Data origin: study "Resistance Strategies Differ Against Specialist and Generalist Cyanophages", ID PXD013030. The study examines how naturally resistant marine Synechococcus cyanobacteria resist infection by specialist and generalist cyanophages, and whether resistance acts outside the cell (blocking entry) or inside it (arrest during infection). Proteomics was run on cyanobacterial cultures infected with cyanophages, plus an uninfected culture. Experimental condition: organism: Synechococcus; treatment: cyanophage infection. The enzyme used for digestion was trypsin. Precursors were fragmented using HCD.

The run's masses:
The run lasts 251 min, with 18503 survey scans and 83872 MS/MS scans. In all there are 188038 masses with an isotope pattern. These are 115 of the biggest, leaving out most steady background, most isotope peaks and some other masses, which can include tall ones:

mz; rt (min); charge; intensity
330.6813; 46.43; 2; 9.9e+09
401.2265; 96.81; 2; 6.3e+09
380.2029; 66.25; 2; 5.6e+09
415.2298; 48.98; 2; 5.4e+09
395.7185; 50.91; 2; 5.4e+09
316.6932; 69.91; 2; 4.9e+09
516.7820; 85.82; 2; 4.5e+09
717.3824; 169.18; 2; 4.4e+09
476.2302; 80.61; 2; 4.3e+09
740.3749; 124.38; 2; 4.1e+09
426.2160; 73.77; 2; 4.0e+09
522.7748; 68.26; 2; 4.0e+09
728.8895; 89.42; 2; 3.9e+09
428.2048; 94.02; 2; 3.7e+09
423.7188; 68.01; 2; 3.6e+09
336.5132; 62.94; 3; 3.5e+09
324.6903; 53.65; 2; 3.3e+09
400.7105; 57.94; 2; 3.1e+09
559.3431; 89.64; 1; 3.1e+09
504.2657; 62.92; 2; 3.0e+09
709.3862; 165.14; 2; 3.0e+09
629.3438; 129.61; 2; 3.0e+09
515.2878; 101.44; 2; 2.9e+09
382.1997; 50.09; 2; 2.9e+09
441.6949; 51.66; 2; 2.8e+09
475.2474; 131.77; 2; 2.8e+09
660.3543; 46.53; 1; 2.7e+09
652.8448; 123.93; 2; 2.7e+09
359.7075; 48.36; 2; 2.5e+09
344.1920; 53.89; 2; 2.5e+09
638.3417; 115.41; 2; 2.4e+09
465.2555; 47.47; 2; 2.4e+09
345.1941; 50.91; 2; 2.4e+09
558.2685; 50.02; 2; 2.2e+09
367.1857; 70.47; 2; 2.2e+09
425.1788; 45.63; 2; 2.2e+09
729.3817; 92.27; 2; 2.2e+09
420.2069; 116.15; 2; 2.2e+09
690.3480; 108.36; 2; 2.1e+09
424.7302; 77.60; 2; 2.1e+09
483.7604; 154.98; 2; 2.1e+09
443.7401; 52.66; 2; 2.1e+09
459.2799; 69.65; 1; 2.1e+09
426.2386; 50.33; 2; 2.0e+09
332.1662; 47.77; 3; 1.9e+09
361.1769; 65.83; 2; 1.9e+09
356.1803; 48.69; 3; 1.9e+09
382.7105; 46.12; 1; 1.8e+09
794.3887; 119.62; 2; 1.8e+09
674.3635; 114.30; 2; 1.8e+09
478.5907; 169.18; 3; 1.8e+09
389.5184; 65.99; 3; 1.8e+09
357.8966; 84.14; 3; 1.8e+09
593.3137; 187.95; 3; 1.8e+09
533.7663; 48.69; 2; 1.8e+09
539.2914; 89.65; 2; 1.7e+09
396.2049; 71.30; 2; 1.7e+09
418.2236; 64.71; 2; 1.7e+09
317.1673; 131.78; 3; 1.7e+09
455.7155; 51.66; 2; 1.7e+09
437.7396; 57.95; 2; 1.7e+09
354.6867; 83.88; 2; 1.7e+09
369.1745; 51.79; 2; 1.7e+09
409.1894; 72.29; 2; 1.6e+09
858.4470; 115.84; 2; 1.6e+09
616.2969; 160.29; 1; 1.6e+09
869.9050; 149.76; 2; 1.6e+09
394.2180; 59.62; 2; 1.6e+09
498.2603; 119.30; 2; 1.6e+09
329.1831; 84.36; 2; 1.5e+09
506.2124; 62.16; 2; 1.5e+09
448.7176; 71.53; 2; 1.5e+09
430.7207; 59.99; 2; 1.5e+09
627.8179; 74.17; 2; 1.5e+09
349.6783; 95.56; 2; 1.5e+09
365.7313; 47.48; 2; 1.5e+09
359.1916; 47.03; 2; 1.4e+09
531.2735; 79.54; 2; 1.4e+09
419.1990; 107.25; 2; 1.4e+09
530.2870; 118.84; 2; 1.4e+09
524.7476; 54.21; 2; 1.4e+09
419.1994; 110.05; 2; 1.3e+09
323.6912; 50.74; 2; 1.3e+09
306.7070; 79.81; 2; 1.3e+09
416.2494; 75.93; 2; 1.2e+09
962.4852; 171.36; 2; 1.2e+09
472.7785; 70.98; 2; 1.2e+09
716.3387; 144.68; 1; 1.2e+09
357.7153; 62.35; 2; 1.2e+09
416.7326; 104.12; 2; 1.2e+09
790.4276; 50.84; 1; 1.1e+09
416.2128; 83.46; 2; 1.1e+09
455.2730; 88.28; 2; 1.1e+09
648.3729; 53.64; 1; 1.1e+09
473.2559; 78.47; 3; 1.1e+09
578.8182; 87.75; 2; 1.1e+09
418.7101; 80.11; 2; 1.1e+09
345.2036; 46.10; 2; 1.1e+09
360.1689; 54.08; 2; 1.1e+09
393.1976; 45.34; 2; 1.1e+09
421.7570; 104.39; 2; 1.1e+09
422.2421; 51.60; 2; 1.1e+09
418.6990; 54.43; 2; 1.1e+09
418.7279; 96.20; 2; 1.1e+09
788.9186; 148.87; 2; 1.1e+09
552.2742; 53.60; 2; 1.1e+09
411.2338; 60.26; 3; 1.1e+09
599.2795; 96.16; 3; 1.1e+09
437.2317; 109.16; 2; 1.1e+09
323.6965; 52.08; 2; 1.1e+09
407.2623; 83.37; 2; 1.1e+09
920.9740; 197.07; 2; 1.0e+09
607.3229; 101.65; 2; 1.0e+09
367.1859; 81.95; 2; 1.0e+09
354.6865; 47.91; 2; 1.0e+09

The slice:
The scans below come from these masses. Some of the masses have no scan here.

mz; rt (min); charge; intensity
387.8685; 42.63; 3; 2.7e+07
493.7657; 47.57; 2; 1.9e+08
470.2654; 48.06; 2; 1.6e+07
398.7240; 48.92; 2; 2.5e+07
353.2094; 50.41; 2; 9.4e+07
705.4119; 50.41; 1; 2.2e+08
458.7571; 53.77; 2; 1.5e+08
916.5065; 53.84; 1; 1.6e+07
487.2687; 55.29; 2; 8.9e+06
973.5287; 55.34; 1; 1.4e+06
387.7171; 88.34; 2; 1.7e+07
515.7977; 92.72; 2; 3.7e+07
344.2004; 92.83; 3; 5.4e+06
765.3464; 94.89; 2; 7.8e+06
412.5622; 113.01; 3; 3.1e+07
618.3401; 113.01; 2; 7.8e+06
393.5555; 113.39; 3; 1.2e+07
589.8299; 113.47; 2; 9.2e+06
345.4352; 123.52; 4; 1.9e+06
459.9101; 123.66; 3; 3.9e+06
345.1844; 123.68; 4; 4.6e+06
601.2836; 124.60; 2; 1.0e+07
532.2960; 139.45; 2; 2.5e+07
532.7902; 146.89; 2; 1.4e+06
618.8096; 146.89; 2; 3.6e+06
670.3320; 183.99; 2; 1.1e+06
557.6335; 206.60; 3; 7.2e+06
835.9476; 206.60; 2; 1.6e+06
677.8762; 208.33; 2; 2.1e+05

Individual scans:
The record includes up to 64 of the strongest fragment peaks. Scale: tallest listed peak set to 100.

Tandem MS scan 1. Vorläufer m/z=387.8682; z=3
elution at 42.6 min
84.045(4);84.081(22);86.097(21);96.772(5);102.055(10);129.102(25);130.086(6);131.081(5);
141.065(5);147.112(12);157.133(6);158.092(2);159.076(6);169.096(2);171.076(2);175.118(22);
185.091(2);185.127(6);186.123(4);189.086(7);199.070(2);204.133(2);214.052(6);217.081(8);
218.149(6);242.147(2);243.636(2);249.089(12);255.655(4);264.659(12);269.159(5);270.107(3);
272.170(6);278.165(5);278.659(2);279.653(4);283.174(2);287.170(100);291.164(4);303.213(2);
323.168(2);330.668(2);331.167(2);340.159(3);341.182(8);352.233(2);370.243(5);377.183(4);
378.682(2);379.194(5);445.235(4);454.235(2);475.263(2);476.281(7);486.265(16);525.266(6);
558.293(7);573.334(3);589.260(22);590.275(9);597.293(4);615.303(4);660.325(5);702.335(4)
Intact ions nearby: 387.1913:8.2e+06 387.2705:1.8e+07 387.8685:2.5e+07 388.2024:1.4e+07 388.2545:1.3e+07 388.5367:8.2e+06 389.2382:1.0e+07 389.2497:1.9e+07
Putative peptide: TM[Oxidation]KPDPK[Carbamidomethyl]GSK
Posterior probability: 0.75
Competing matches: other 0.25
Assigned peaks: immonium K-NH3 at 84.081 | y1-H2O at 129.102 | y1-NH3 at 130.086 | y1 at 147.112 | b2-CH4SO at 185.091 | b2 at 249.089 | y5-H2O++ at 278.165 | y5-NH3++ at 278.659 | y5++ at 287.170 | y3 at 291.164 | int. KPD at 341.182 | b3 at 377.183 | y4 at 476.281 | b5-CH4SO at 525.266 | y5 at 573.334 | b5 at 589.260

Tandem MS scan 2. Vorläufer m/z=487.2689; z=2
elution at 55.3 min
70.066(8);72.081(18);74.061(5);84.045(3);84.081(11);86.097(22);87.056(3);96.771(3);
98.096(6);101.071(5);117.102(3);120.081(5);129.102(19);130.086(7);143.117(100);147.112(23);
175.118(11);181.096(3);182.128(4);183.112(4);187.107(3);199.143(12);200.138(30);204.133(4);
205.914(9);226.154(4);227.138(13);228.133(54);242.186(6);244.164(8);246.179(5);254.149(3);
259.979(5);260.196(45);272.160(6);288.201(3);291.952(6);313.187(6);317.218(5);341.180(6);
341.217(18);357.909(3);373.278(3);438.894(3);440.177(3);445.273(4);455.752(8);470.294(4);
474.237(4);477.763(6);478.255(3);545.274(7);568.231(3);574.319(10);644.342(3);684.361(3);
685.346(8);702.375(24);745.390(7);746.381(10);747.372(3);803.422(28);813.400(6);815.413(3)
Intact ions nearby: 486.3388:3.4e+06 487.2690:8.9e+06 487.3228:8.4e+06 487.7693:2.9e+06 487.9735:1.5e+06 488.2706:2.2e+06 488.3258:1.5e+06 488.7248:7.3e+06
Putative peptide: [Carbamidomethyl]-LTQEQAVK
Posterior probability: 0.85
Competing matches: other 0.15
Assigned peaks: immonium V at 72.081 | immonium T at 74.061 | immonium E-H2O at 84.045 | immonium K-NH3 at 84.081 | immonium L/I at 86.097 | immonium Q at 101.071 | y1-H2O at 129.102 | y1-NH3 at 130.086 | a1 at 143.117 | y1 at 147.112 | a2 at 244.164 | y2 at 246.179 | b2-H2O at 254.149 | b2 at 272.160 | y3 at 317.218 | y4 at 445.273 | prec-H2O++ at 478.255 | y5 at 574.319 | y6-H2O at 684.361 | y6-NH3 at 685.346 | y6 at 702.375 | y7 at 803.422

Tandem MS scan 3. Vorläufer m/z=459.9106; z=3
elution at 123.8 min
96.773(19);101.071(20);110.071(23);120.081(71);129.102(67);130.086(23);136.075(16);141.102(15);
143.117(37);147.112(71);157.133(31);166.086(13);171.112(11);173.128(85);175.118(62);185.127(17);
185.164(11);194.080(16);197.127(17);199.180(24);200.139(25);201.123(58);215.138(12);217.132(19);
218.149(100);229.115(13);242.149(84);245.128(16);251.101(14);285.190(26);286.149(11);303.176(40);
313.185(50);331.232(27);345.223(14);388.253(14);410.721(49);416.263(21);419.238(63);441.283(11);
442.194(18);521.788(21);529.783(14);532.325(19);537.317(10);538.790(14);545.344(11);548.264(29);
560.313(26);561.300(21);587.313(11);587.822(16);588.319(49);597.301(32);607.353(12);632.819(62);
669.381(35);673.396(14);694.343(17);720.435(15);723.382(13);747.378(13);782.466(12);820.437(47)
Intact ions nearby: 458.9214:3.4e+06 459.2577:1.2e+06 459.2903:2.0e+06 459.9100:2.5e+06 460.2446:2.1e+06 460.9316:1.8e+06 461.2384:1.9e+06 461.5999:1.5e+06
Putative peptide: LAC[Carbamidomethyl]NHLHIPFR
Posterior probability: 0.99
Assigned peaks: immonium H at 110.071 | immonium F at 120.081 | a2 at 157.133 | y1 at 175.118 | b2 at 185.127 | y3 at 419.238 | y4 at 532.325 | y9++ at 597.301 | y10++ at 632.819 | y5 at 669.381 | y6 at 782.466

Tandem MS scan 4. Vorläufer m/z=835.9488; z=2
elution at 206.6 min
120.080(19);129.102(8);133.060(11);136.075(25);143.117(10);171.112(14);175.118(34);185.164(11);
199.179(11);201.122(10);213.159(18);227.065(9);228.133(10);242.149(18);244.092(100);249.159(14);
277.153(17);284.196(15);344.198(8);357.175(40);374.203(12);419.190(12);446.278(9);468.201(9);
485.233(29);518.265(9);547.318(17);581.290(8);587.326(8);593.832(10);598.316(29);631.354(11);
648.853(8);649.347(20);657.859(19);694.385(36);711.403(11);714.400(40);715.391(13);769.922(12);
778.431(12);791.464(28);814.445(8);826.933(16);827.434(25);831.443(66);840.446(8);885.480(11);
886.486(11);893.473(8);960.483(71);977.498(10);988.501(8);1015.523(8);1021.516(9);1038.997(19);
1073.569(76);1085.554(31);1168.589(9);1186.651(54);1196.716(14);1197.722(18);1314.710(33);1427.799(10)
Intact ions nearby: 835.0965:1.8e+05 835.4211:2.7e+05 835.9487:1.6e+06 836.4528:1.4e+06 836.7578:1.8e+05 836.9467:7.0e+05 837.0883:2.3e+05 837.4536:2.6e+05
Putative peptide: DQLQLLEHFTTAVR
Posterior probability: 0.99
Assigned peaks: immonium F at 120.080 | int. AV-CO at 143.117 | int. AV at 171.112 | y1 at 175.118 | b2-NH3 at 227.065 | int. QL at 242.149 | b2 at 244.092 | b3 at 357.175 | b4 at 485.233 | y5 at 547.318 | b5-NH3 at 581.290 | y10++ at 593.832 | b5 at 598.316 | y11-H2O++ at 648.853 | y11-NH3++ at 649.347 | y11++ at 657.859 | y6 at 694.385 | b6 at 711.403 | y12++ at 714.400 | y13-NH3++ at 769.922 | y13++ at 778.431 | prec-H2O++ at 826.933 | prec-NH3++ at 827.434 | y7 at 831.443 | b7 at 840.446 | y8 at 960.483 | b8 at 977.498 | y9 at 1073.569 | y10 at 1186.651 | y11 at 1314.710 | y12 at 1427.799

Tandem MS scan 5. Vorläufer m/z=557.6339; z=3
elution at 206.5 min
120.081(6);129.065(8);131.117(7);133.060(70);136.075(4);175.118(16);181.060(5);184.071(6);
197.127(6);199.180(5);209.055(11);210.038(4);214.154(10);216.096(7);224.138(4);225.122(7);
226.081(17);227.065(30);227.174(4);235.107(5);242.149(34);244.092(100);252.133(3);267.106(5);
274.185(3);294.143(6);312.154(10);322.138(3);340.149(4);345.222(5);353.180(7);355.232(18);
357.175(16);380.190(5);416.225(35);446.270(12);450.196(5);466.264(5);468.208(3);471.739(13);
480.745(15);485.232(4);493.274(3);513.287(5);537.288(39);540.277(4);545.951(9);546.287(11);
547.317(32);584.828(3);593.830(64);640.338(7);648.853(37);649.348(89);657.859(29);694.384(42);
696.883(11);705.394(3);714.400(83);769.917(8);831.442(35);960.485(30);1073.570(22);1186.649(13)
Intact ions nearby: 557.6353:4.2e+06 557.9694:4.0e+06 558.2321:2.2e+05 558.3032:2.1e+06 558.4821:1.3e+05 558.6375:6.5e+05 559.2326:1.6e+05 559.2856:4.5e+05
Same neutral mass as scan 4, in a different charge state and at about the same time. Recurring here: scan 4's y6, y7, y8, y9, y10, y10++, y11++ and y12++.
Putative peptide: DQLQLLEHFTTAVR
Posterior probability: 0.99
Assigned peaks: immonium F at 120.081 | y1 at 175.118 | int. LL-CO at 199.180 | int. QL-CO at 214.154 | a2 at 216.096 | b2-H2O at 226.081 | b2-NH3 at 227.065 | int. LL at 227.174 | int. QL at 242.149 | b2 at 244.092 | int. EH at 267.106 | y2 at 274.185 | b3-NH3 at 340.149 | y3 at 345.222 | int. LQL at 355.232 | b3 at 357.175 | int. LEH at 380.190 | y7++ at 416.225 | y4 at 446.270 | b4-NH3 at 468.208 | y8-H2O++ at 471.739 | y8++ at 480.745 | b4 at 485.232 | int. LLEH at 493.274 | y9++ at 537.288 | y5 at 547.317 | y10-H2O++ at 584.828 | y10++ at 593.830 | y11-H2O++ at 648.853 | y11-NH3++ at 649.348 | y11++ at 657.859 | y6 at 694.384 | y12-H2O++ at 705.394 | y12++ at 714.400 | y13-NH3++ at 769.917 | y7 at 831.442 | y8 at 960.485 | y9 at 1073.570 | y10 at 1186.649

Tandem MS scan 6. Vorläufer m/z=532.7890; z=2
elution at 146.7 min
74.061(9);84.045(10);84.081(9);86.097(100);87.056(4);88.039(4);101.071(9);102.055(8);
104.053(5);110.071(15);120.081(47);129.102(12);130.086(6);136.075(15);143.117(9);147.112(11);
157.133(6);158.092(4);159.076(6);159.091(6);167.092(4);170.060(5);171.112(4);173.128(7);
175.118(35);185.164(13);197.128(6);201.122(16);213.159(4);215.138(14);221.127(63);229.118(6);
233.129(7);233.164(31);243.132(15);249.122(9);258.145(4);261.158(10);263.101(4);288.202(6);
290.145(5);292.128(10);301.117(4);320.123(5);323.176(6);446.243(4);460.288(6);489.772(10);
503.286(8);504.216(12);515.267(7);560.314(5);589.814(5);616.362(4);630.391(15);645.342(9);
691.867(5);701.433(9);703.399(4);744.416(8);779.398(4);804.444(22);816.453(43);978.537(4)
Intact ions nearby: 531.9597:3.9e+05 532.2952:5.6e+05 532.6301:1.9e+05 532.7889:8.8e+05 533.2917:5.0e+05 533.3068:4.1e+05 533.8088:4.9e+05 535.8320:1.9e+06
Putative peptide: TFN[Deamidated]AGLATLR
Posterior probability: 0.99
Assigned peaks: a1 at 74.061 | immonium L/I at 86.097 | immonium F at 120.081 | int. GL-CO at 143.117 | y1-NH3 at 158.092 | int. GL at 171.112 | y1 at 175.118 | int. TL-H2O at 197.128 | int. TL at 215.138 | a2 at 221.127 | b2 at 249.122 | int. FN[Deamidated] at 263.101 | y2 at 288.202 | y4 at 460.288 | y6 at 630.391 | y7 at 701.433 | y8 at 816.453

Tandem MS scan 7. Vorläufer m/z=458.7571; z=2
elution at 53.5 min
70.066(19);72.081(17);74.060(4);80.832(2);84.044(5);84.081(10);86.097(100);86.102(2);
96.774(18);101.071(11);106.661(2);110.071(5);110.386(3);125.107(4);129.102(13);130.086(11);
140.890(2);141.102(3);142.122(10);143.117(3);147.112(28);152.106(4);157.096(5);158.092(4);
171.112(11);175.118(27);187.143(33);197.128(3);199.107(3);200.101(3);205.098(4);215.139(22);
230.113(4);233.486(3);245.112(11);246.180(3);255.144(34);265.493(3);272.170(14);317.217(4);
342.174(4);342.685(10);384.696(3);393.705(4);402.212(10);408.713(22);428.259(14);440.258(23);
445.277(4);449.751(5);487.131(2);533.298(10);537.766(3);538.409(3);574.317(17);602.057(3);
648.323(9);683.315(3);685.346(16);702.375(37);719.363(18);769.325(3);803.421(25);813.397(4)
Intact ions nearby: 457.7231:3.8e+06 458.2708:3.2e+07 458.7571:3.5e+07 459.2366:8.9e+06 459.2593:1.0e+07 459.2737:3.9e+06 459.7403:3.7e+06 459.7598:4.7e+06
Against scan 2, the neutral mass is about 57.02 Da lighter. Recurring here: scan 2's y1, y2, y3, y4, y5, y6 and y7. Moved by the same mass: that scan's b2 to 215.139.
Putative peptide: LTQEQAVK
Posterior probability: 0.99
Assigned peaks: immonium V at 72.081 | immonium T at 74.060 | immonium E-H2O at 84.044 | immonium K-NH3 at 84.081 | immonium L/I at 86.097 | immonium Q at 101.071 | y1-H2O at 129.102 | y1-NH3 at 130.086 | int. AV-CO at 143.117 | y1 at 147.112 | int. AV at 171.112 | a2 at 187.143 | b2-H2O at 197.128 | int. QA at 200.101 | b2 at 215.139 | int. TQ at 230.113 | y2 at 246.180 | y3 at 317.217 | y6-H2O++ at 342.685 | y7-NH3++ at 393.705 | y7++ at 402.212 | y4 at 445.277 | prec-H2O++ at 449.751 | y5 at 574.317 | y6-NH3 at 685.346 | y6 at 702.375 | y7 at 803.421

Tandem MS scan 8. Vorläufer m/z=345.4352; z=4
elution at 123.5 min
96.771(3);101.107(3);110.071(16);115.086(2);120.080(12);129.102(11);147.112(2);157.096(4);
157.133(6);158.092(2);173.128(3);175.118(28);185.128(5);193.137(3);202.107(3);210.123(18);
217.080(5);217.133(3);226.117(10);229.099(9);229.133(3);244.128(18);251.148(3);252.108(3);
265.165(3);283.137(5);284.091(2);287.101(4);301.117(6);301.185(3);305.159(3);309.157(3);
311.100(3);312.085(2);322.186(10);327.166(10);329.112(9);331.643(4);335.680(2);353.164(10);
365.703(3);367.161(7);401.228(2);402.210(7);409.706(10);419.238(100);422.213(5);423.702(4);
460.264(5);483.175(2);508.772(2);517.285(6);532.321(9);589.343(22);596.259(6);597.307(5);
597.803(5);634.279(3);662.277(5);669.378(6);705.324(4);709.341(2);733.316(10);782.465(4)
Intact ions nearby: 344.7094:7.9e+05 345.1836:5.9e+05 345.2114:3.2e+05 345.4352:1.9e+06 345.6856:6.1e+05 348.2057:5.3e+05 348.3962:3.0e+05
Putative peptide: LAC[Carbamidomethyl]NHLHIPFR via the M+1 peak
Posterior probability: 0.99
Assigned peaks: immonium H at 110.071 | immonium F at 120.080 | a2 at 157.133 | y1-NH3 at 158.092 | y1 at 175.118 | b2 at 185.128 | y3++ at 210.123 | int. HL at 251.148 | int. NH at 252.108 | y2-NH3 at 305.159 | y2 at 322.186 | y3-H2O at 401.228 | y3-NH3 at 402.210 | y3 at 419.238 | y10+++ at 422.213 | b7++ at 423.702 | y7++ at 460.264 | int. AC[Carbamidomethyl]NH at 483.175 | y8-NH3++ at 508.772 | y8++ at 517.285 | y4 at 532.321 | b5 at 596.259 | y9++ at 597.307 | y9++ M+1 at 597.803 | y5 at 669.378 | b6 at 709.341 | y6 at 782.465

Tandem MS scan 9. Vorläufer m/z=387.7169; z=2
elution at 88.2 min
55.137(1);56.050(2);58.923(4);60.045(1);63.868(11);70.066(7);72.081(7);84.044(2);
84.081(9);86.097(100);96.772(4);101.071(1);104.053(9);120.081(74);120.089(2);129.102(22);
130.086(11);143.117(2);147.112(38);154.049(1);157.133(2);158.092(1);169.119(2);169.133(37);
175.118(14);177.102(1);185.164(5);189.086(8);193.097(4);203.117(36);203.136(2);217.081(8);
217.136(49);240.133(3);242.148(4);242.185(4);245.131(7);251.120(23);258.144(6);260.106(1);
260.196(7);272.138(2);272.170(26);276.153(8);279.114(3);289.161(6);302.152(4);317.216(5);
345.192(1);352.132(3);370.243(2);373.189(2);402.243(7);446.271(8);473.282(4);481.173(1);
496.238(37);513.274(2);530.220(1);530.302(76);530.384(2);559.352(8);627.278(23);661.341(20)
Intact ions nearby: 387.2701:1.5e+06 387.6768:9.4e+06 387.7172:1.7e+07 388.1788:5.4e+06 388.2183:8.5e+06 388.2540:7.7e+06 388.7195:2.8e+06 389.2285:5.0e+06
Putative peptide: IMGALGGR
Posterior probability: 0.99
Assigned peaks: immonium L/I at 86.097 | immonium M at 104.053 | y1-NH3 at 158.092 | y1 at 175.118 | a2 at 217.136 | int. GAL at 242.148 | b2 at 245.131 | int. MGA at 260.106 | y3-NH3 at 272.138 | y3 at 289.161 | b3 at 302.152 | a4 at 345.192 | b4 at 373.189 | y4 at 402.243 | y5 at 473.282 | y6-NH3 at 513.274 | y6 at 530.302 | y7 at 661.341

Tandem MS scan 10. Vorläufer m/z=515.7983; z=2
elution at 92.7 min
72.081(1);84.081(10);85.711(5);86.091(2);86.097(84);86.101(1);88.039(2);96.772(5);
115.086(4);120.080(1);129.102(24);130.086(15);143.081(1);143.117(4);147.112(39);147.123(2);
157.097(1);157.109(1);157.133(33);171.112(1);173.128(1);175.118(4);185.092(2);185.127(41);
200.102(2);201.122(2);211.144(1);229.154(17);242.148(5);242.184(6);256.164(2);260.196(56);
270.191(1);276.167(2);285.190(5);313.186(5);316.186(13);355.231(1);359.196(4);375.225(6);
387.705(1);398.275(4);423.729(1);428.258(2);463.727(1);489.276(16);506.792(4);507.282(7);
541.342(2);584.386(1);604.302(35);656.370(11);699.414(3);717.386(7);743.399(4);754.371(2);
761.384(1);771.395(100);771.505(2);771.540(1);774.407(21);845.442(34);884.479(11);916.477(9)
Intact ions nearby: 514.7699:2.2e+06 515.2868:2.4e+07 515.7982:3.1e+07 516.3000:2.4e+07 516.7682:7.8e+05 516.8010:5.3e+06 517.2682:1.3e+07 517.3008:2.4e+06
Putative peptide: RLGTIDDIK
Posterior probability: 0.99
Assigned peaks: immonium K-NH3 at 84.081 | immonium L/I at 86.097 | immonium D at 88.039 | y1-H2O at 129.102 | y1-NH3 at 130.086 | int. LG-CO at 143.117 | y1 at 147.112 | int. LG at 171.112 | y2-H2O at 242.184 | y2 at 260.196 | b2 at 270.191 | y3 at 375.225 | b4 at 428.258 | prec-H2O++ at 506.792 | prec-NH3++ at 507.282 | b5 at 541.342 | b6 at 656.370 | a7 at 743.399 | b7-NH3 at 754.371 | b7 at 771.395 | b8 at 884.479
Likely also present: LAAGLDNVTR/2 at m/z 515.29, with y1 at 175.118 | b2 at 185.127 | b3 at 256.164 | y2 at 276.167 | b4 at 313.186 | y4 at 489.276 | y5 at 604.302 | y6 at 717.386 | y7 at 774.407 | y8 at 845.442 | y9 at 916.477

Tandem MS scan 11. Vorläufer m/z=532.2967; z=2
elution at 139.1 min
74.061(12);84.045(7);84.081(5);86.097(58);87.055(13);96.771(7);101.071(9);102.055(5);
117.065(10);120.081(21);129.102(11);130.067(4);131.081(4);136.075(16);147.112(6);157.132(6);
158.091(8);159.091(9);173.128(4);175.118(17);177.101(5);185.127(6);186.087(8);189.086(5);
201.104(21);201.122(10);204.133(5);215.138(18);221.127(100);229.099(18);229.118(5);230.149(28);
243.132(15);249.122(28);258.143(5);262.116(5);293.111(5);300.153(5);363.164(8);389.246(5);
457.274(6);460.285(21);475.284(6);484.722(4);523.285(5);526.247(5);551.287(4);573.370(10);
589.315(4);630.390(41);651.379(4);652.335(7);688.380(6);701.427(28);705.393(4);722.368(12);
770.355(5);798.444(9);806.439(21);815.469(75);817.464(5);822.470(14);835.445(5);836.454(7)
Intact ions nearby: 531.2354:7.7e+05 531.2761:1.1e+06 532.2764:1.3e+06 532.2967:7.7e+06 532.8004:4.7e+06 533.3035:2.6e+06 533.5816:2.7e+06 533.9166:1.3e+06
Against scan 6, this peptide measures about 0.98 Da lighter. Shared peaks include scan 6's b2, y1, y4, y6 and y7. Shifted by that mass: that scan's y8 to 815.469.
Putative peptide: TFNAGLATLR
Posterior probability: 0.99
Assigned peaks: a1 at 74.061 | immonium L/I at 86.097 | immonium N at 87.055 | immonium F at 120.081 | int. LA-CO at 157.132 | y1-NH3 at 158.091 | y1 at 175.118 | int. LA at 185.127 | int. NA at 186.087 | int. TL at 215.138 | a2 at 221.127 | b2 at 249.122 | int. FN at 262.116 | b3 at 363.164 | y3 at 389.246 | y4 at 460.285 | prec-H2O++ at 523.285 | y5 at 573.370 | y6 at 630.390 | y7 at 701.427 | y8-NH3 at 798.444 | y8 at 815.469

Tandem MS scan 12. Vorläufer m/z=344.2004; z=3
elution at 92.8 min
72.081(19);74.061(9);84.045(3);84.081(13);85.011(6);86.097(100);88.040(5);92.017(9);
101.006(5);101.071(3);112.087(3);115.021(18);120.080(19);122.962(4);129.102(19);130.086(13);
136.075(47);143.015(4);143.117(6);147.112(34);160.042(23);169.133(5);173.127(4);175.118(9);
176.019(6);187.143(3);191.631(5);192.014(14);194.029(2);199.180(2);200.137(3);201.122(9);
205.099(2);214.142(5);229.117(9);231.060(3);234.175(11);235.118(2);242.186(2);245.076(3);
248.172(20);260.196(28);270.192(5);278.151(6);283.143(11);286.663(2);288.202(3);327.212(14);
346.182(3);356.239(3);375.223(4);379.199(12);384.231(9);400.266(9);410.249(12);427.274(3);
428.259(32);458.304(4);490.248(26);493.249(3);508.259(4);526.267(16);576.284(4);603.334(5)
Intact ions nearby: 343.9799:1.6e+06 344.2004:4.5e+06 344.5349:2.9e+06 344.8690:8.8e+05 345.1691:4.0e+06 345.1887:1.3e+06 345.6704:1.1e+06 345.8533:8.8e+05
The same neutral mass as scan 10, in a different charge state and at about the same time. The peaks in common include that scan's b2, b4, y1, y2 and y3.
Putative peptide: RLGTIDDIK
Posterior probability: 0.99
Assigned peaks: y1++ at 74.061 | immonium K-NH3 at 84.081 | immonium L/I at 86.097 | immonium D at 88.040 | immonium R-NH3 at 112.087 | y1-H2O at 129.102 | y1-NH3 at 130.086 | y1 at 147.112 | int. ID-CO at 201.122 | int. ID at 229.117 | int. DD at 231.060 | y2-H2O at 242.186 | y2 at 260.196 | b2 at 270.192 | b3 at 327.212 | y3 at 375.223 | a4 at 400.266 | b4-H2O at 410.249 | b4 at 428.259 | y4 at 490.248 | y5 at 603.334

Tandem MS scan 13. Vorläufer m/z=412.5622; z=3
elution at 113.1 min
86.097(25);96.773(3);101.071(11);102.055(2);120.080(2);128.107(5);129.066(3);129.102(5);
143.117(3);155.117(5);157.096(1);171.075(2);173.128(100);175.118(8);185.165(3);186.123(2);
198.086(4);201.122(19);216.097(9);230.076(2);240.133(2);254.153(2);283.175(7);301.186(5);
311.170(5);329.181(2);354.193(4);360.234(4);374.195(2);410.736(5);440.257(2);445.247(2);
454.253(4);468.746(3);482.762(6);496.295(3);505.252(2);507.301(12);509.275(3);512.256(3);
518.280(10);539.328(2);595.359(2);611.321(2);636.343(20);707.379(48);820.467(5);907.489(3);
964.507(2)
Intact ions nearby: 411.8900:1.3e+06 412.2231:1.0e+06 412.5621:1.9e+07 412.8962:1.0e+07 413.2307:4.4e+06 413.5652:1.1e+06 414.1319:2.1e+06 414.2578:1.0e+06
Putative peptide: TVAGSIAEFK[Carbamidomethyl]R
Posterior probability: 0.90
Assigned peaks: immonium L/I at 86.097 | int. AG-CO at 101.071 | immonium E at 102.055 | immonium F at 120.080 | int. AG at 129.066 | a2 at 173.128 | y1 at 175.118 | int. AGS-H2O at 198.086 | b2 at 201.122 | int. AGS at 216.097 | y3++ at 254.153 | a4 at 301.186 | b4-H2O at 311.170 | b4 at 329.181 | y5++ at 354.193 | y2 at 360.234 | y6++ at 410.736 | y7-H2O++ at 445.247 | y7++ at 454.253 | y8++ at 482.762 | y3 at 507.301 | y9-H2O++ at 509.275 | y9++ at 518.280 | y4 at 636.343 | y5 at 707.379 | y6 at 820.467 | y7 at 907.489

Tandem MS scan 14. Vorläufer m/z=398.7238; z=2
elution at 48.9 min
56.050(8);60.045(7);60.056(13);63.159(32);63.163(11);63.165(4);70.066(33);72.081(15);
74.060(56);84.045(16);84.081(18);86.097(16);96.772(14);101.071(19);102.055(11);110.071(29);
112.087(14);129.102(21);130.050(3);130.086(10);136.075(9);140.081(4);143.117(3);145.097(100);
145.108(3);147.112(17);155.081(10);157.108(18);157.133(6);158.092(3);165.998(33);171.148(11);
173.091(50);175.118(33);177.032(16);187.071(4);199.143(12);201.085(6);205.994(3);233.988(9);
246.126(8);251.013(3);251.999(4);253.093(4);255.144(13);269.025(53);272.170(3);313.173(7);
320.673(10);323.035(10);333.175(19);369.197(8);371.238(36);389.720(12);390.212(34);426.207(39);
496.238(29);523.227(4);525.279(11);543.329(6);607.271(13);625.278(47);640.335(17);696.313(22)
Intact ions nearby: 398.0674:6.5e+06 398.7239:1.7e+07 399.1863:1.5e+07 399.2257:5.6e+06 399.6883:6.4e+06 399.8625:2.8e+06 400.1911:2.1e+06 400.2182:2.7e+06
Putative peptide: RPGDVPR
Posterior probability: 0.98
Assigned peaks: immonium P at 70.066 | immonium V at 72.081 | immonium R-NH3 at 112.087 | y1-H2O at 157.108 | y1-NH3 at 158.092 | y1 at 175.118 | y2-NH3 at 255.144 | y2 at 272.170 | y6++ at 320.673 | y3 at 371.238 | prec-H2O++ at 389.720 | prec-NH3++ at 390.212 | b4 at 426.207 | b5 at 525.279 | y6 at 640.335

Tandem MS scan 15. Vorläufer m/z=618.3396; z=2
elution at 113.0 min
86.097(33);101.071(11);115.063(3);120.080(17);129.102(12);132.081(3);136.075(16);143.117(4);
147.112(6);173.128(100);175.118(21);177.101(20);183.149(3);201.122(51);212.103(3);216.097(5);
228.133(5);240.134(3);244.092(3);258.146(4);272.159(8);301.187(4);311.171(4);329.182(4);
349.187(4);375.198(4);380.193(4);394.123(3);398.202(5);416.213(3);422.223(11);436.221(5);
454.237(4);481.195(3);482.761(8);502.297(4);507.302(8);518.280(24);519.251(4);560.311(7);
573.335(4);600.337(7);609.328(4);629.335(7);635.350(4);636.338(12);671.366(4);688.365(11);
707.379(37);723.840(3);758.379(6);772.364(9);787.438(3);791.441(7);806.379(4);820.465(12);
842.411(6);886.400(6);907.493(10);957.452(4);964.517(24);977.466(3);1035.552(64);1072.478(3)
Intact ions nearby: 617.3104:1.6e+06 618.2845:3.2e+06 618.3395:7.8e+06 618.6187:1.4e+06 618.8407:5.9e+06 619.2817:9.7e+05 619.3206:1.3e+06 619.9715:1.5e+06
Same neutral mass as scan 13, in a different charge state and at about the same time. Shared peaks include that scan's y1, y3, y4, y5, y6, y7, y8++ and y9++.
Putative peptide: TVAGSIAEFK[Carbamidomethyl]R
Posterior probability: 0.75
Competing matches: other 0.25
Assigned peaks: immonium L/I at 86.097 | immonium F at 120.080 | a2 at 173.128 | y1 at 175.118 | b2 at 201.122 | int. AGS at 216.097 | int. VAG at 228.133 | b3 at 272.159 | a4 at 301.187 | b4-H2O at 311.171 | b4 at 329.182 | b5-H2O at 398.202 | b5 at 416.213 | y8++ at 482.761 | y3 at 507.302 | y9++ at 518.280 | b7 at 600.337 | prec-H2O++ at 609.328 | y4 at 636.338 | y5 at 707.379 | y6 at 820.465 | y7 at 907.493 | y8 at 964.517 | y9 at 1035.552

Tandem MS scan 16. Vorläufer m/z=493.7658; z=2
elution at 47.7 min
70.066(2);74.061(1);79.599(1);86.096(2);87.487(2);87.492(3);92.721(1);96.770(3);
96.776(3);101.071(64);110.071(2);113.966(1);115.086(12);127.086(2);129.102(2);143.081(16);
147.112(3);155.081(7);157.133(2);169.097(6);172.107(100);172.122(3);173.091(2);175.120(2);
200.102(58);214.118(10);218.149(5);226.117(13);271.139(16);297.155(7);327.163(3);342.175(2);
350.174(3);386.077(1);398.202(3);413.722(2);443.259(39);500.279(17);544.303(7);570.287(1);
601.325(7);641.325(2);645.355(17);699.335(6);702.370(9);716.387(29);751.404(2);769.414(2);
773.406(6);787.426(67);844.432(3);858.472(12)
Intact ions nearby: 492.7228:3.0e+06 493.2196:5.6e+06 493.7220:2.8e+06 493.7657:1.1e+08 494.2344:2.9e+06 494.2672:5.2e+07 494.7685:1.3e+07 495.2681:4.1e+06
Putative peptide: AAQIADELR
Posterior probability: 0.30
Competing matches: AAQAIDELR 0.05; other 0.65
The order of two neighbouring residues is in doubt.
Assigned peaks for the leading candidate: immonium L/I at 86.096 | immonium Q at 101.071 | a2 at 115.086 | b2 at 143.081 | y1 at 175.120 | b3 at 271.139 | y7-H2O++ at 413.722 | b6 at 570.287 | b7 at 699.335 | y6 at 716.387

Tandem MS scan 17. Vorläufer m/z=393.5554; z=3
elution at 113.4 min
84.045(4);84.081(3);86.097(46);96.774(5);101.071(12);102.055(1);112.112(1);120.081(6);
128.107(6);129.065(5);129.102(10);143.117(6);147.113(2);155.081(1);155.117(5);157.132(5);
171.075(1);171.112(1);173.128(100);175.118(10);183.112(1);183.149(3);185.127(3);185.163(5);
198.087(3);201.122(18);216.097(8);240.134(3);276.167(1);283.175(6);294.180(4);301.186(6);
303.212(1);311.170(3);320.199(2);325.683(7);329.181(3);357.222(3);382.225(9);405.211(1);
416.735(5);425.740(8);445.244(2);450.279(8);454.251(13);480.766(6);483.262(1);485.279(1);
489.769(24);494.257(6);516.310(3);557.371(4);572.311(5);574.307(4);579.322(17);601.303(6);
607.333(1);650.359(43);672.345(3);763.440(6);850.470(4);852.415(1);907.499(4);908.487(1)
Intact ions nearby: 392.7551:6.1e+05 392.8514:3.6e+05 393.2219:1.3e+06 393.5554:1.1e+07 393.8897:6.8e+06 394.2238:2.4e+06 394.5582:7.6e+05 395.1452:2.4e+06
Against scan 13, the neutral mass is about 57.02 Da lighter. The peaks in common include scan 13's b2, b4 and y1. Moved by the same mass, divided by the ion's charge: scan 13's y2 to 303.212, y3 to 450.279, y4 to 579.322, y5 to 650.359, y5++ to 325.683.
Putative peptide: TVAGSIAEFKR
Posterior probability: 0.99
Assigned peaks: immonium E-H2O at 84.045 | immonium K-NH3 at 84.081 | immonium L/I at 86.097 | int. AG-CO at 101.071 | immonium E at 102.055 | immonium F at 120.081 | int. AG at 129.065 | int. VA-CO at 143.117 | int. IA-CO at 157.132 | int. VA at 171.112 | a2 at 173.128 | y1 at 175.118 | b2-H2O at 183.112 | int. IA at 185.127 | int. AGS-H2O at 198.087 | b2 at 201.122 | int. AGS at 216.097 | int. FK at 276.167 | a4 at 301.186 | y2 at 303.212 | b4-H2O at 311.170 | y5++ at 325.683 | b4 at 329.181 | y6++ at 382.225 | int. EFK at 405.211 | y7-H2O++ at 416.735 | y7++ at 425.740 | y8-H2O++ at 445.244 | y3 at 450.279 | y8++ at 454.251 | y9-H2O++ at 480.766 | y9++ at 489.769 | b10-NH3++ at 494.257 | y4 at 579.322 | y5 at 650.359 | y6 at 763.440 | y7 at 850.470 | y8 at 907.499

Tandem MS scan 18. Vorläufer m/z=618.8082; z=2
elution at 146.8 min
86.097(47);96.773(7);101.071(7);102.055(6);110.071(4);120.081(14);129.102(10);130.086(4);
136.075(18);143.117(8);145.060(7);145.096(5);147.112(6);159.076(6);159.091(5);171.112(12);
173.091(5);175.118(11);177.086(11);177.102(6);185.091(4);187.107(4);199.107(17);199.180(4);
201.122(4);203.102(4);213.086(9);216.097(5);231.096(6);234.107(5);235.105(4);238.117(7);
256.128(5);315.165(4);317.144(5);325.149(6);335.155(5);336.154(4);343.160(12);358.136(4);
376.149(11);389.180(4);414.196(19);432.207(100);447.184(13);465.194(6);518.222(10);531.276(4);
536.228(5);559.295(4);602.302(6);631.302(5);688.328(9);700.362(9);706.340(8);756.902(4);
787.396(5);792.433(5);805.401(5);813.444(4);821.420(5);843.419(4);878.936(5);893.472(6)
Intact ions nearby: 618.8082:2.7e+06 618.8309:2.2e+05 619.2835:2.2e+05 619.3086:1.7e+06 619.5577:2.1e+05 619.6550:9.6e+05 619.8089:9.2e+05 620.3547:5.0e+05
Putative peptide: ETYAALGVPTGSA
Posterior probability: 0.99
Assigned peaks: immonium L/I at 86.097 | a1 at 102.055 | immonium Y at 136.075 | int. LG-CO at 143.117 | int. GS at 145.060 | y2-H2O at 159.076 | int. LG at 171.112 | y2 at 177.086 | int. PT at 199.107 | a2 at 203.102 | b2-H2O at 213.086 | y3-H2O at 216.097 | b2 at 231.096 | y3 at 234.107 | int. YA at 235.105 | int. PTG-H2O at 238.117 | int. PTG at 256.128 | y4-H2O at 317.144 | y4 at 335.155 | int. TYA at 336.154 | int. PTGS at 343.160 | b3-H2O at 376.149 | y5-H2O at 414.196 | y5 at 432.207 | b4-H2O at 447.184 | b4 at 465.194 | b5-H2O at 518.222 | y6 at 531.276 | b5 at 536.228 | b6-H2O at 631.302 | b7-H2O at 688.328 | b7 at 706.340 | b8-H2O at 787.396 | b8 at 805.401

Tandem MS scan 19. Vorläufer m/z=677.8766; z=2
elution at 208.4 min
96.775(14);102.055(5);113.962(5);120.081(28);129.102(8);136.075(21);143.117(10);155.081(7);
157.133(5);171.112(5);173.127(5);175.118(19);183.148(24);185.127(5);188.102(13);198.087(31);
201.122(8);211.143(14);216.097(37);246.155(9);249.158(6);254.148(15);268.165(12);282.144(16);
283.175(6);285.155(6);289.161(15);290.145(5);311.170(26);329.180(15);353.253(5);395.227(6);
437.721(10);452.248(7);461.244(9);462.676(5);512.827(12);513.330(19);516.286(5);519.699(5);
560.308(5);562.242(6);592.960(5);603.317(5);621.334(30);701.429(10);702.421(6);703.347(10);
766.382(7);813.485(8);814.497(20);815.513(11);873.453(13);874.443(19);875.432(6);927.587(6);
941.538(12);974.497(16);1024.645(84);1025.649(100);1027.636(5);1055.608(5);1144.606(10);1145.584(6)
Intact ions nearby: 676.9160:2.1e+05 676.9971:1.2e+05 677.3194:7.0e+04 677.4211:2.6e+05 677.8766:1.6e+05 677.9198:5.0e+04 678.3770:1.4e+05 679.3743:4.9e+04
Putative peptide: LPGLTGLWLDNR
Posterior probability: 0.99
Assigned peaks: y1 at 175.118 | a2 at 183.148 | b2 at 211.143 | b3 at 268.165 | y2 at 289.161 | y11++ at 621.334 | y5 at 703.347 | y7 at 873.453 | y8 at 974.497 | y10 at 1144.606

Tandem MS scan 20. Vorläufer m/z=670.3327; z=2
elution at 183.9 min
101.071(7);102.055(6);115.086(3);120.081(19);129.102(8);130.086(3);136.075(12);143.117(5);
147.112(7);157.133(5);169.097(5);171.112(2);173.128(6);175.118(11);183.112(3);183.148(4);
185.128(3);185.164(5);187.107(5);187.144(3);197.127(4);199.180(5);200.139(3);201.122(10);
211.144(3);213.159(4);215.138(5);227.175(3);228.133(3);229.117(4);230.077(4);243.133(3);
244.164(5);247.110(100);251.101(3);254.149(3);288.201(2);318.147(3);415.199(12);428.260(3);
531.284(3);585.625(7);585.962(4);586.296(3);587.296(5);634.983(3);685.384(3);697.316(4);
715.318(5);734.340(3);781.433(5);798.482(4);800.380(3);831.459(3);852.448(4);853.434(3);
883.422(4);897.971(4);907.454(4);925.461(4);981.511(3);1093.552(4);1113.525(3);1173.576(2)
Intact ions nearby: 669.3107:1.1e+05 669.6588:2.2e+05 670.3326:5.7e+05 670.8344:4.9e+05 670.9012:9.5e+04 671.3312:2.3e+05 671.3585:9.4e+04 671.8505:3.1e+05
Putative peptide: AGVDLDGSPIPAPM
Posterior probability: 0.80
Competing matches: other 0.20
Assigned peaks: a2 at 101.071 | a3 at 200.139 | b3 at 228.133 | y2 at 247.110 | y3 at 318.147 | y4 at 415.199 | b8-H2O at 697.316 | b8 at 715.318 | b10-H2O at 907.454 | b10 at 925.461 | b12 at 1093.552

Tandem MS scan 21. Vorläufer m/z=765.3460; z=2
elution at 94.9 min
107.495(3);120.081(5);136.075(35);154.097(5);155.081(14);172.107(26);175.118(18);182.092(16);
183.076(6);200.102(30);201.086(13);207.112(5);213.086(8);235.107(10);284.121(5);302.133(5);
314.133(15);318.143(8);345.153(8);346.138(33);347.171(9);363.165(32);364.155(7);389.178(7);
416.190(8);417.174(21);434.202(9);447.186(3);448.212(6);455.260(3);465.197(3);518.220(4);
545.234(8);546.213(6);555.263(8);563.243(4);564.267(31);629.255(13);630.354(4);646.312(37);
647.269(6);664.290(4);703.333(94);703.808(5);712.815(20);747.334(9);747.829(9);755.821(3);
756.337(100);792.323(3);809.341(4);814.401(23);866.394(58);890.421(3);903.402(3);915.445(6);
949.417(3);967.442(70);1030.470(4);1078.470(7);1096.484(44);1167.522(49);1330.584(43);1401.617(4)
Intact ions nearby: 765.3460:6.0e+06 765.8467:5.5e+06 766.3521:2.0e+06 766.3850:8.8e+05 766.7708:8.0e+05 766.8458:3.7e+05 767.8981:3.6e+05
Putative peptide: QAYAETYGPTTGDR
Posterior probability: 0.99
Assigned peaks: immonium Y at 136.075 | int. GP at 155.081 | a2 at 172.107 | y1 at 175.118 | b2-H2O at 182.092 | b2-NH3 at 183.076 | b2 at 200.102 | int. AE at 201.086 | int. AY-CO at 207.112 | int. AY at 235.107 | int. AET-H2O at 284.121 | int. AET at 302.133 | int. YGP at 318.143 | b3-H2O at 345.153 | b3-NH3 at 346.138 | b3 at 363.165 | b4-H2O at 416.190 | b4-NH3 at 417.174 | b4 at 434.202 | y4 at 448.212 | int. YAET at 465.197 | b5-H2O at 545.234 | b5-NH3 at 546.213 | b5 at 563.243 | y6 at 646.312 | b6-NH3 at 647.269 | b6 at 664.290 | y7 at 703.333 | prec-H2O++ at 756.337 | b7-H2O at 809.341 | y8 at 866.394 | y9 at 967.442 | y10-H2O at 1078.470 | y10 at 1096.484 | y11 at 1167.522 | y12 at 1330.584 | y13 at 1401.617

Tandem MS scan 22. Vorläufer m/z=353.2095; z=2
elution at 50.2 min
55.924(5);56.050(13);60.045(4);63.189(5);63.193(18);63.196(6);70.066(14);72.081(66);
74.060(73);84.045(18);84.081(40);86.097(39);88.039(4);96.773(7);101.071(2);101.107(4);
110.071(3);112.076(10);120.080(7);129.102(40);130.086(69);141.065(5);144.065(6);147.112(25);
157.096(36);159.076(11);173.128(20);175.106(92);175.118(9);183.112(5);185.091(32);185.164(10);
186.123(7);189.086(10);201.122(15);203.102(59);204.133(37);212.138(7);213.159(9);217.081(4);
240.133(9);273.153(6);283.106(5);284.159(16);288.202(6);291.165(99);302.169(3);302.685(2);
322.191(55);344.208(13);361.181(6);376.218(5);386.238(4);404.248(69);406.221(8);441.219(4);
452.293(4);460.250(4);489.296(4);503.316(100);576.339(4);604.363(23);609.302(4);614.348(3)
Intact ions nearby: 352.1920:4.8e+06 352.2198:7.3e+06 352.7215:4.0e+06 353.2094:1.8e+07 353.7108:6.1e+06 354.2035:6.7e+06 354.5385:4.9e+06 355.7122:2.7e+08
Putative peptide: TTVISGK
Posterior probability: 0.99
Assigned peaks: immonium S at 60.045 | immonium V at 72.081 | a1 at 74.060 | immonium K-NH3 at 84.081 | immonium L/I at 86.097 | immonium K at 101.107 | y1-H2O at 129.102 | y1-NH3 at 130.086 | y1 at 147.112 | int. TV-CO at 173.128 | a2 at 175.106 | int. TV-H2O at 183.112 | b2-H2O at 185.091 | int. VI-CO at 185.164 | y2-H2O at 186.123 | int. TV at 201.122 | b2 at 203.102 | y2 at 204.133 | int. VI at 213.159 | y3-H2O at 273.153 | b3-H2O at 284.159 | y3 at 291.165 | b3 at 302.169 | y6++ at 302.685 | y4-H2O at 386.238 | y4 at 404.248 | y5 at 503.316 | y6 at 604.363

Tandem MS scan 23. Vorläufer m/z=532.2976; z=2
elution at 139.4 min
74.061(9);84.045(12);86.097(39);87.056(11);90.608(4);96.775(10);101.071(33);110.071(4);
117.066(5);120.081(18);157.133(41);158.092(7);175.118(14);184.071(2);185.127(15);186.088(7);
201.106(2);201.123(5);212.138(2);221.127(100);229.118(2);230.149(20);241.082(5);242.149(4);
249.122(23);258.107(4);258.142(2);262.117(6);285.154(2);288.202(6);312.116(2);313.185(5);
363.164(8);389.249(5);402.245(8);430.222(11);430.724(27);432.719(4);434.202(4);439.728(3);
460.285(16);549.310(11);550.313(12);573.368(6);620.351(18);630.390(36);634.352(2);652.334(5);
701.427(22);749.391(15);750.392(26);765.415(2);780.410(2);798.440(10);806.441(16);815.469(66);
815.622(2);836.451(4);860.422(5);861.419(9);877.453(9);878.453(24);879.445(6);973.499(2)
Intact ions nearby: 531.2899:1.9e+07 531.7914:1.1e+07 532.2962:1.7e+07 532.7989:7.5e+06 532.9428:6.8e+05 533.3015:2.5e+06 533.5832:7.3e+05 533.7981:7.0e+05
The same precursor as scan 11 and at about the same time. Shared peaks include scan 11's b3, y1, y3, y4, y5, y6, y7 and y8.
Putative peptide: TFNAGLATLR
Posterior probability: 0.99
Assigned peaks: a1 at 74.061 | immonium L/I at 86.097 | immonium N at 87.056 | immonium F at 120.081 | y1-NH3 at 158.092 | y1 at 175.118 | int. NA at 186.088 | a2 at 221.127 | int. AGL at 242.149 | b2 at 249.122 | int. FN at 262.117 | y2 at 288.202 | b3 at 363.164 | y3 at 389.249 | b4 at 434.202 | y4 at 460.285 | y5 at 573.368 | y6 at 630.390 | y7 at 701.427 | y8-NH3 at 798.440 | y8 at 815.469
Likely also present: ALQEAFNLR/2 at m/z 531.29, with b2 at 185.127 | b3 at 313.185 | y3 at 402.245 | y4 at 549.310 | y5 at 620.351 | y6 at 749.391 | y7 at 877.453

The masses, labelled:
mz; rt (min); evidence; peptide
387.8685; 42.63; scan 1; TM[Oxidation]KPDPK[Carbamidomethyl]GSK (uncertain)
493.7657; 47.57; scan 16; AAQIADELR (only a guess)
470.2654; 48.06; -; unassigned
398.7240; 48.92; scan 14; RPGDVPR
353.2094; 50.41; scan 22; TTVISGK
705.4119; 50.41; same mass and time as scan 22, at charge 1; TTVISGK
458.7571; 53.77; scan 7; LTQEQAVK
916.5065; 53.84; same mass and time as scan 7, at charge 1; LTQEQAVK
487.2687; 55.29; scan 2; [Carbamidomethyl]-LTQEQAVK
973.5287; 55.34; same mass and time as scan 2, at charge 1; [Carbamidomethyl]-LTQEQAVK
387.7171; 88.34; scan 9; IMGALGGR
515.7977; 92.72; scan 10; RLGTIDDIK
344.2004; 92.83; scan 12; RLGTIDDIK
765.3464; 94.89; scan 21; QAYAETYGPTTGDR
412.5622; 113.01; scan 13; TVAGSIAEFK[Carbamidomethyl]R
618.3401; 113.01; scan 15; TVAGSIAEFK[Carbamidomethyl]R (uncertain)
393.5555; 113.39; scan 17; TVAGSIAEFKR
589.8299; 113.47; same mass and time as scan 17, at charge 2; TVAGSIAEFKR
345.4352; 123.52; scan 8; LAC[Carbamidomethyl]NHLHIPFR via the M+1 peak
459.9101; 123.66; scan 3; LAC[Carbamidomethyl]NHLHIPFR
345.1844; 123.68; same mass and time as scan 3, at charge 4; LAC[Carbamidomethyl]NHLHIPFR
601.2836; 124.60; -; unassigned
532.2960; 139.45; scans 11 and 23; TFNAGLATLR
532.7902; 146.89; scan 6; TFN[Deamidated]AGLATLR
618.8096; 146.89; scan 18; ETYAALGVPTGSA
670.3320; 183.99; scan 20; AGVDLDGSPIPAPM (uncertain)
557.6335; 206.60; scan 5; DQLQLLEHFTTAVR
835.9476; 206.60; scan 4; DQLQLLEHFTTAVR
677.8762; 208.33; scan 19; LPGLTGLWLDNR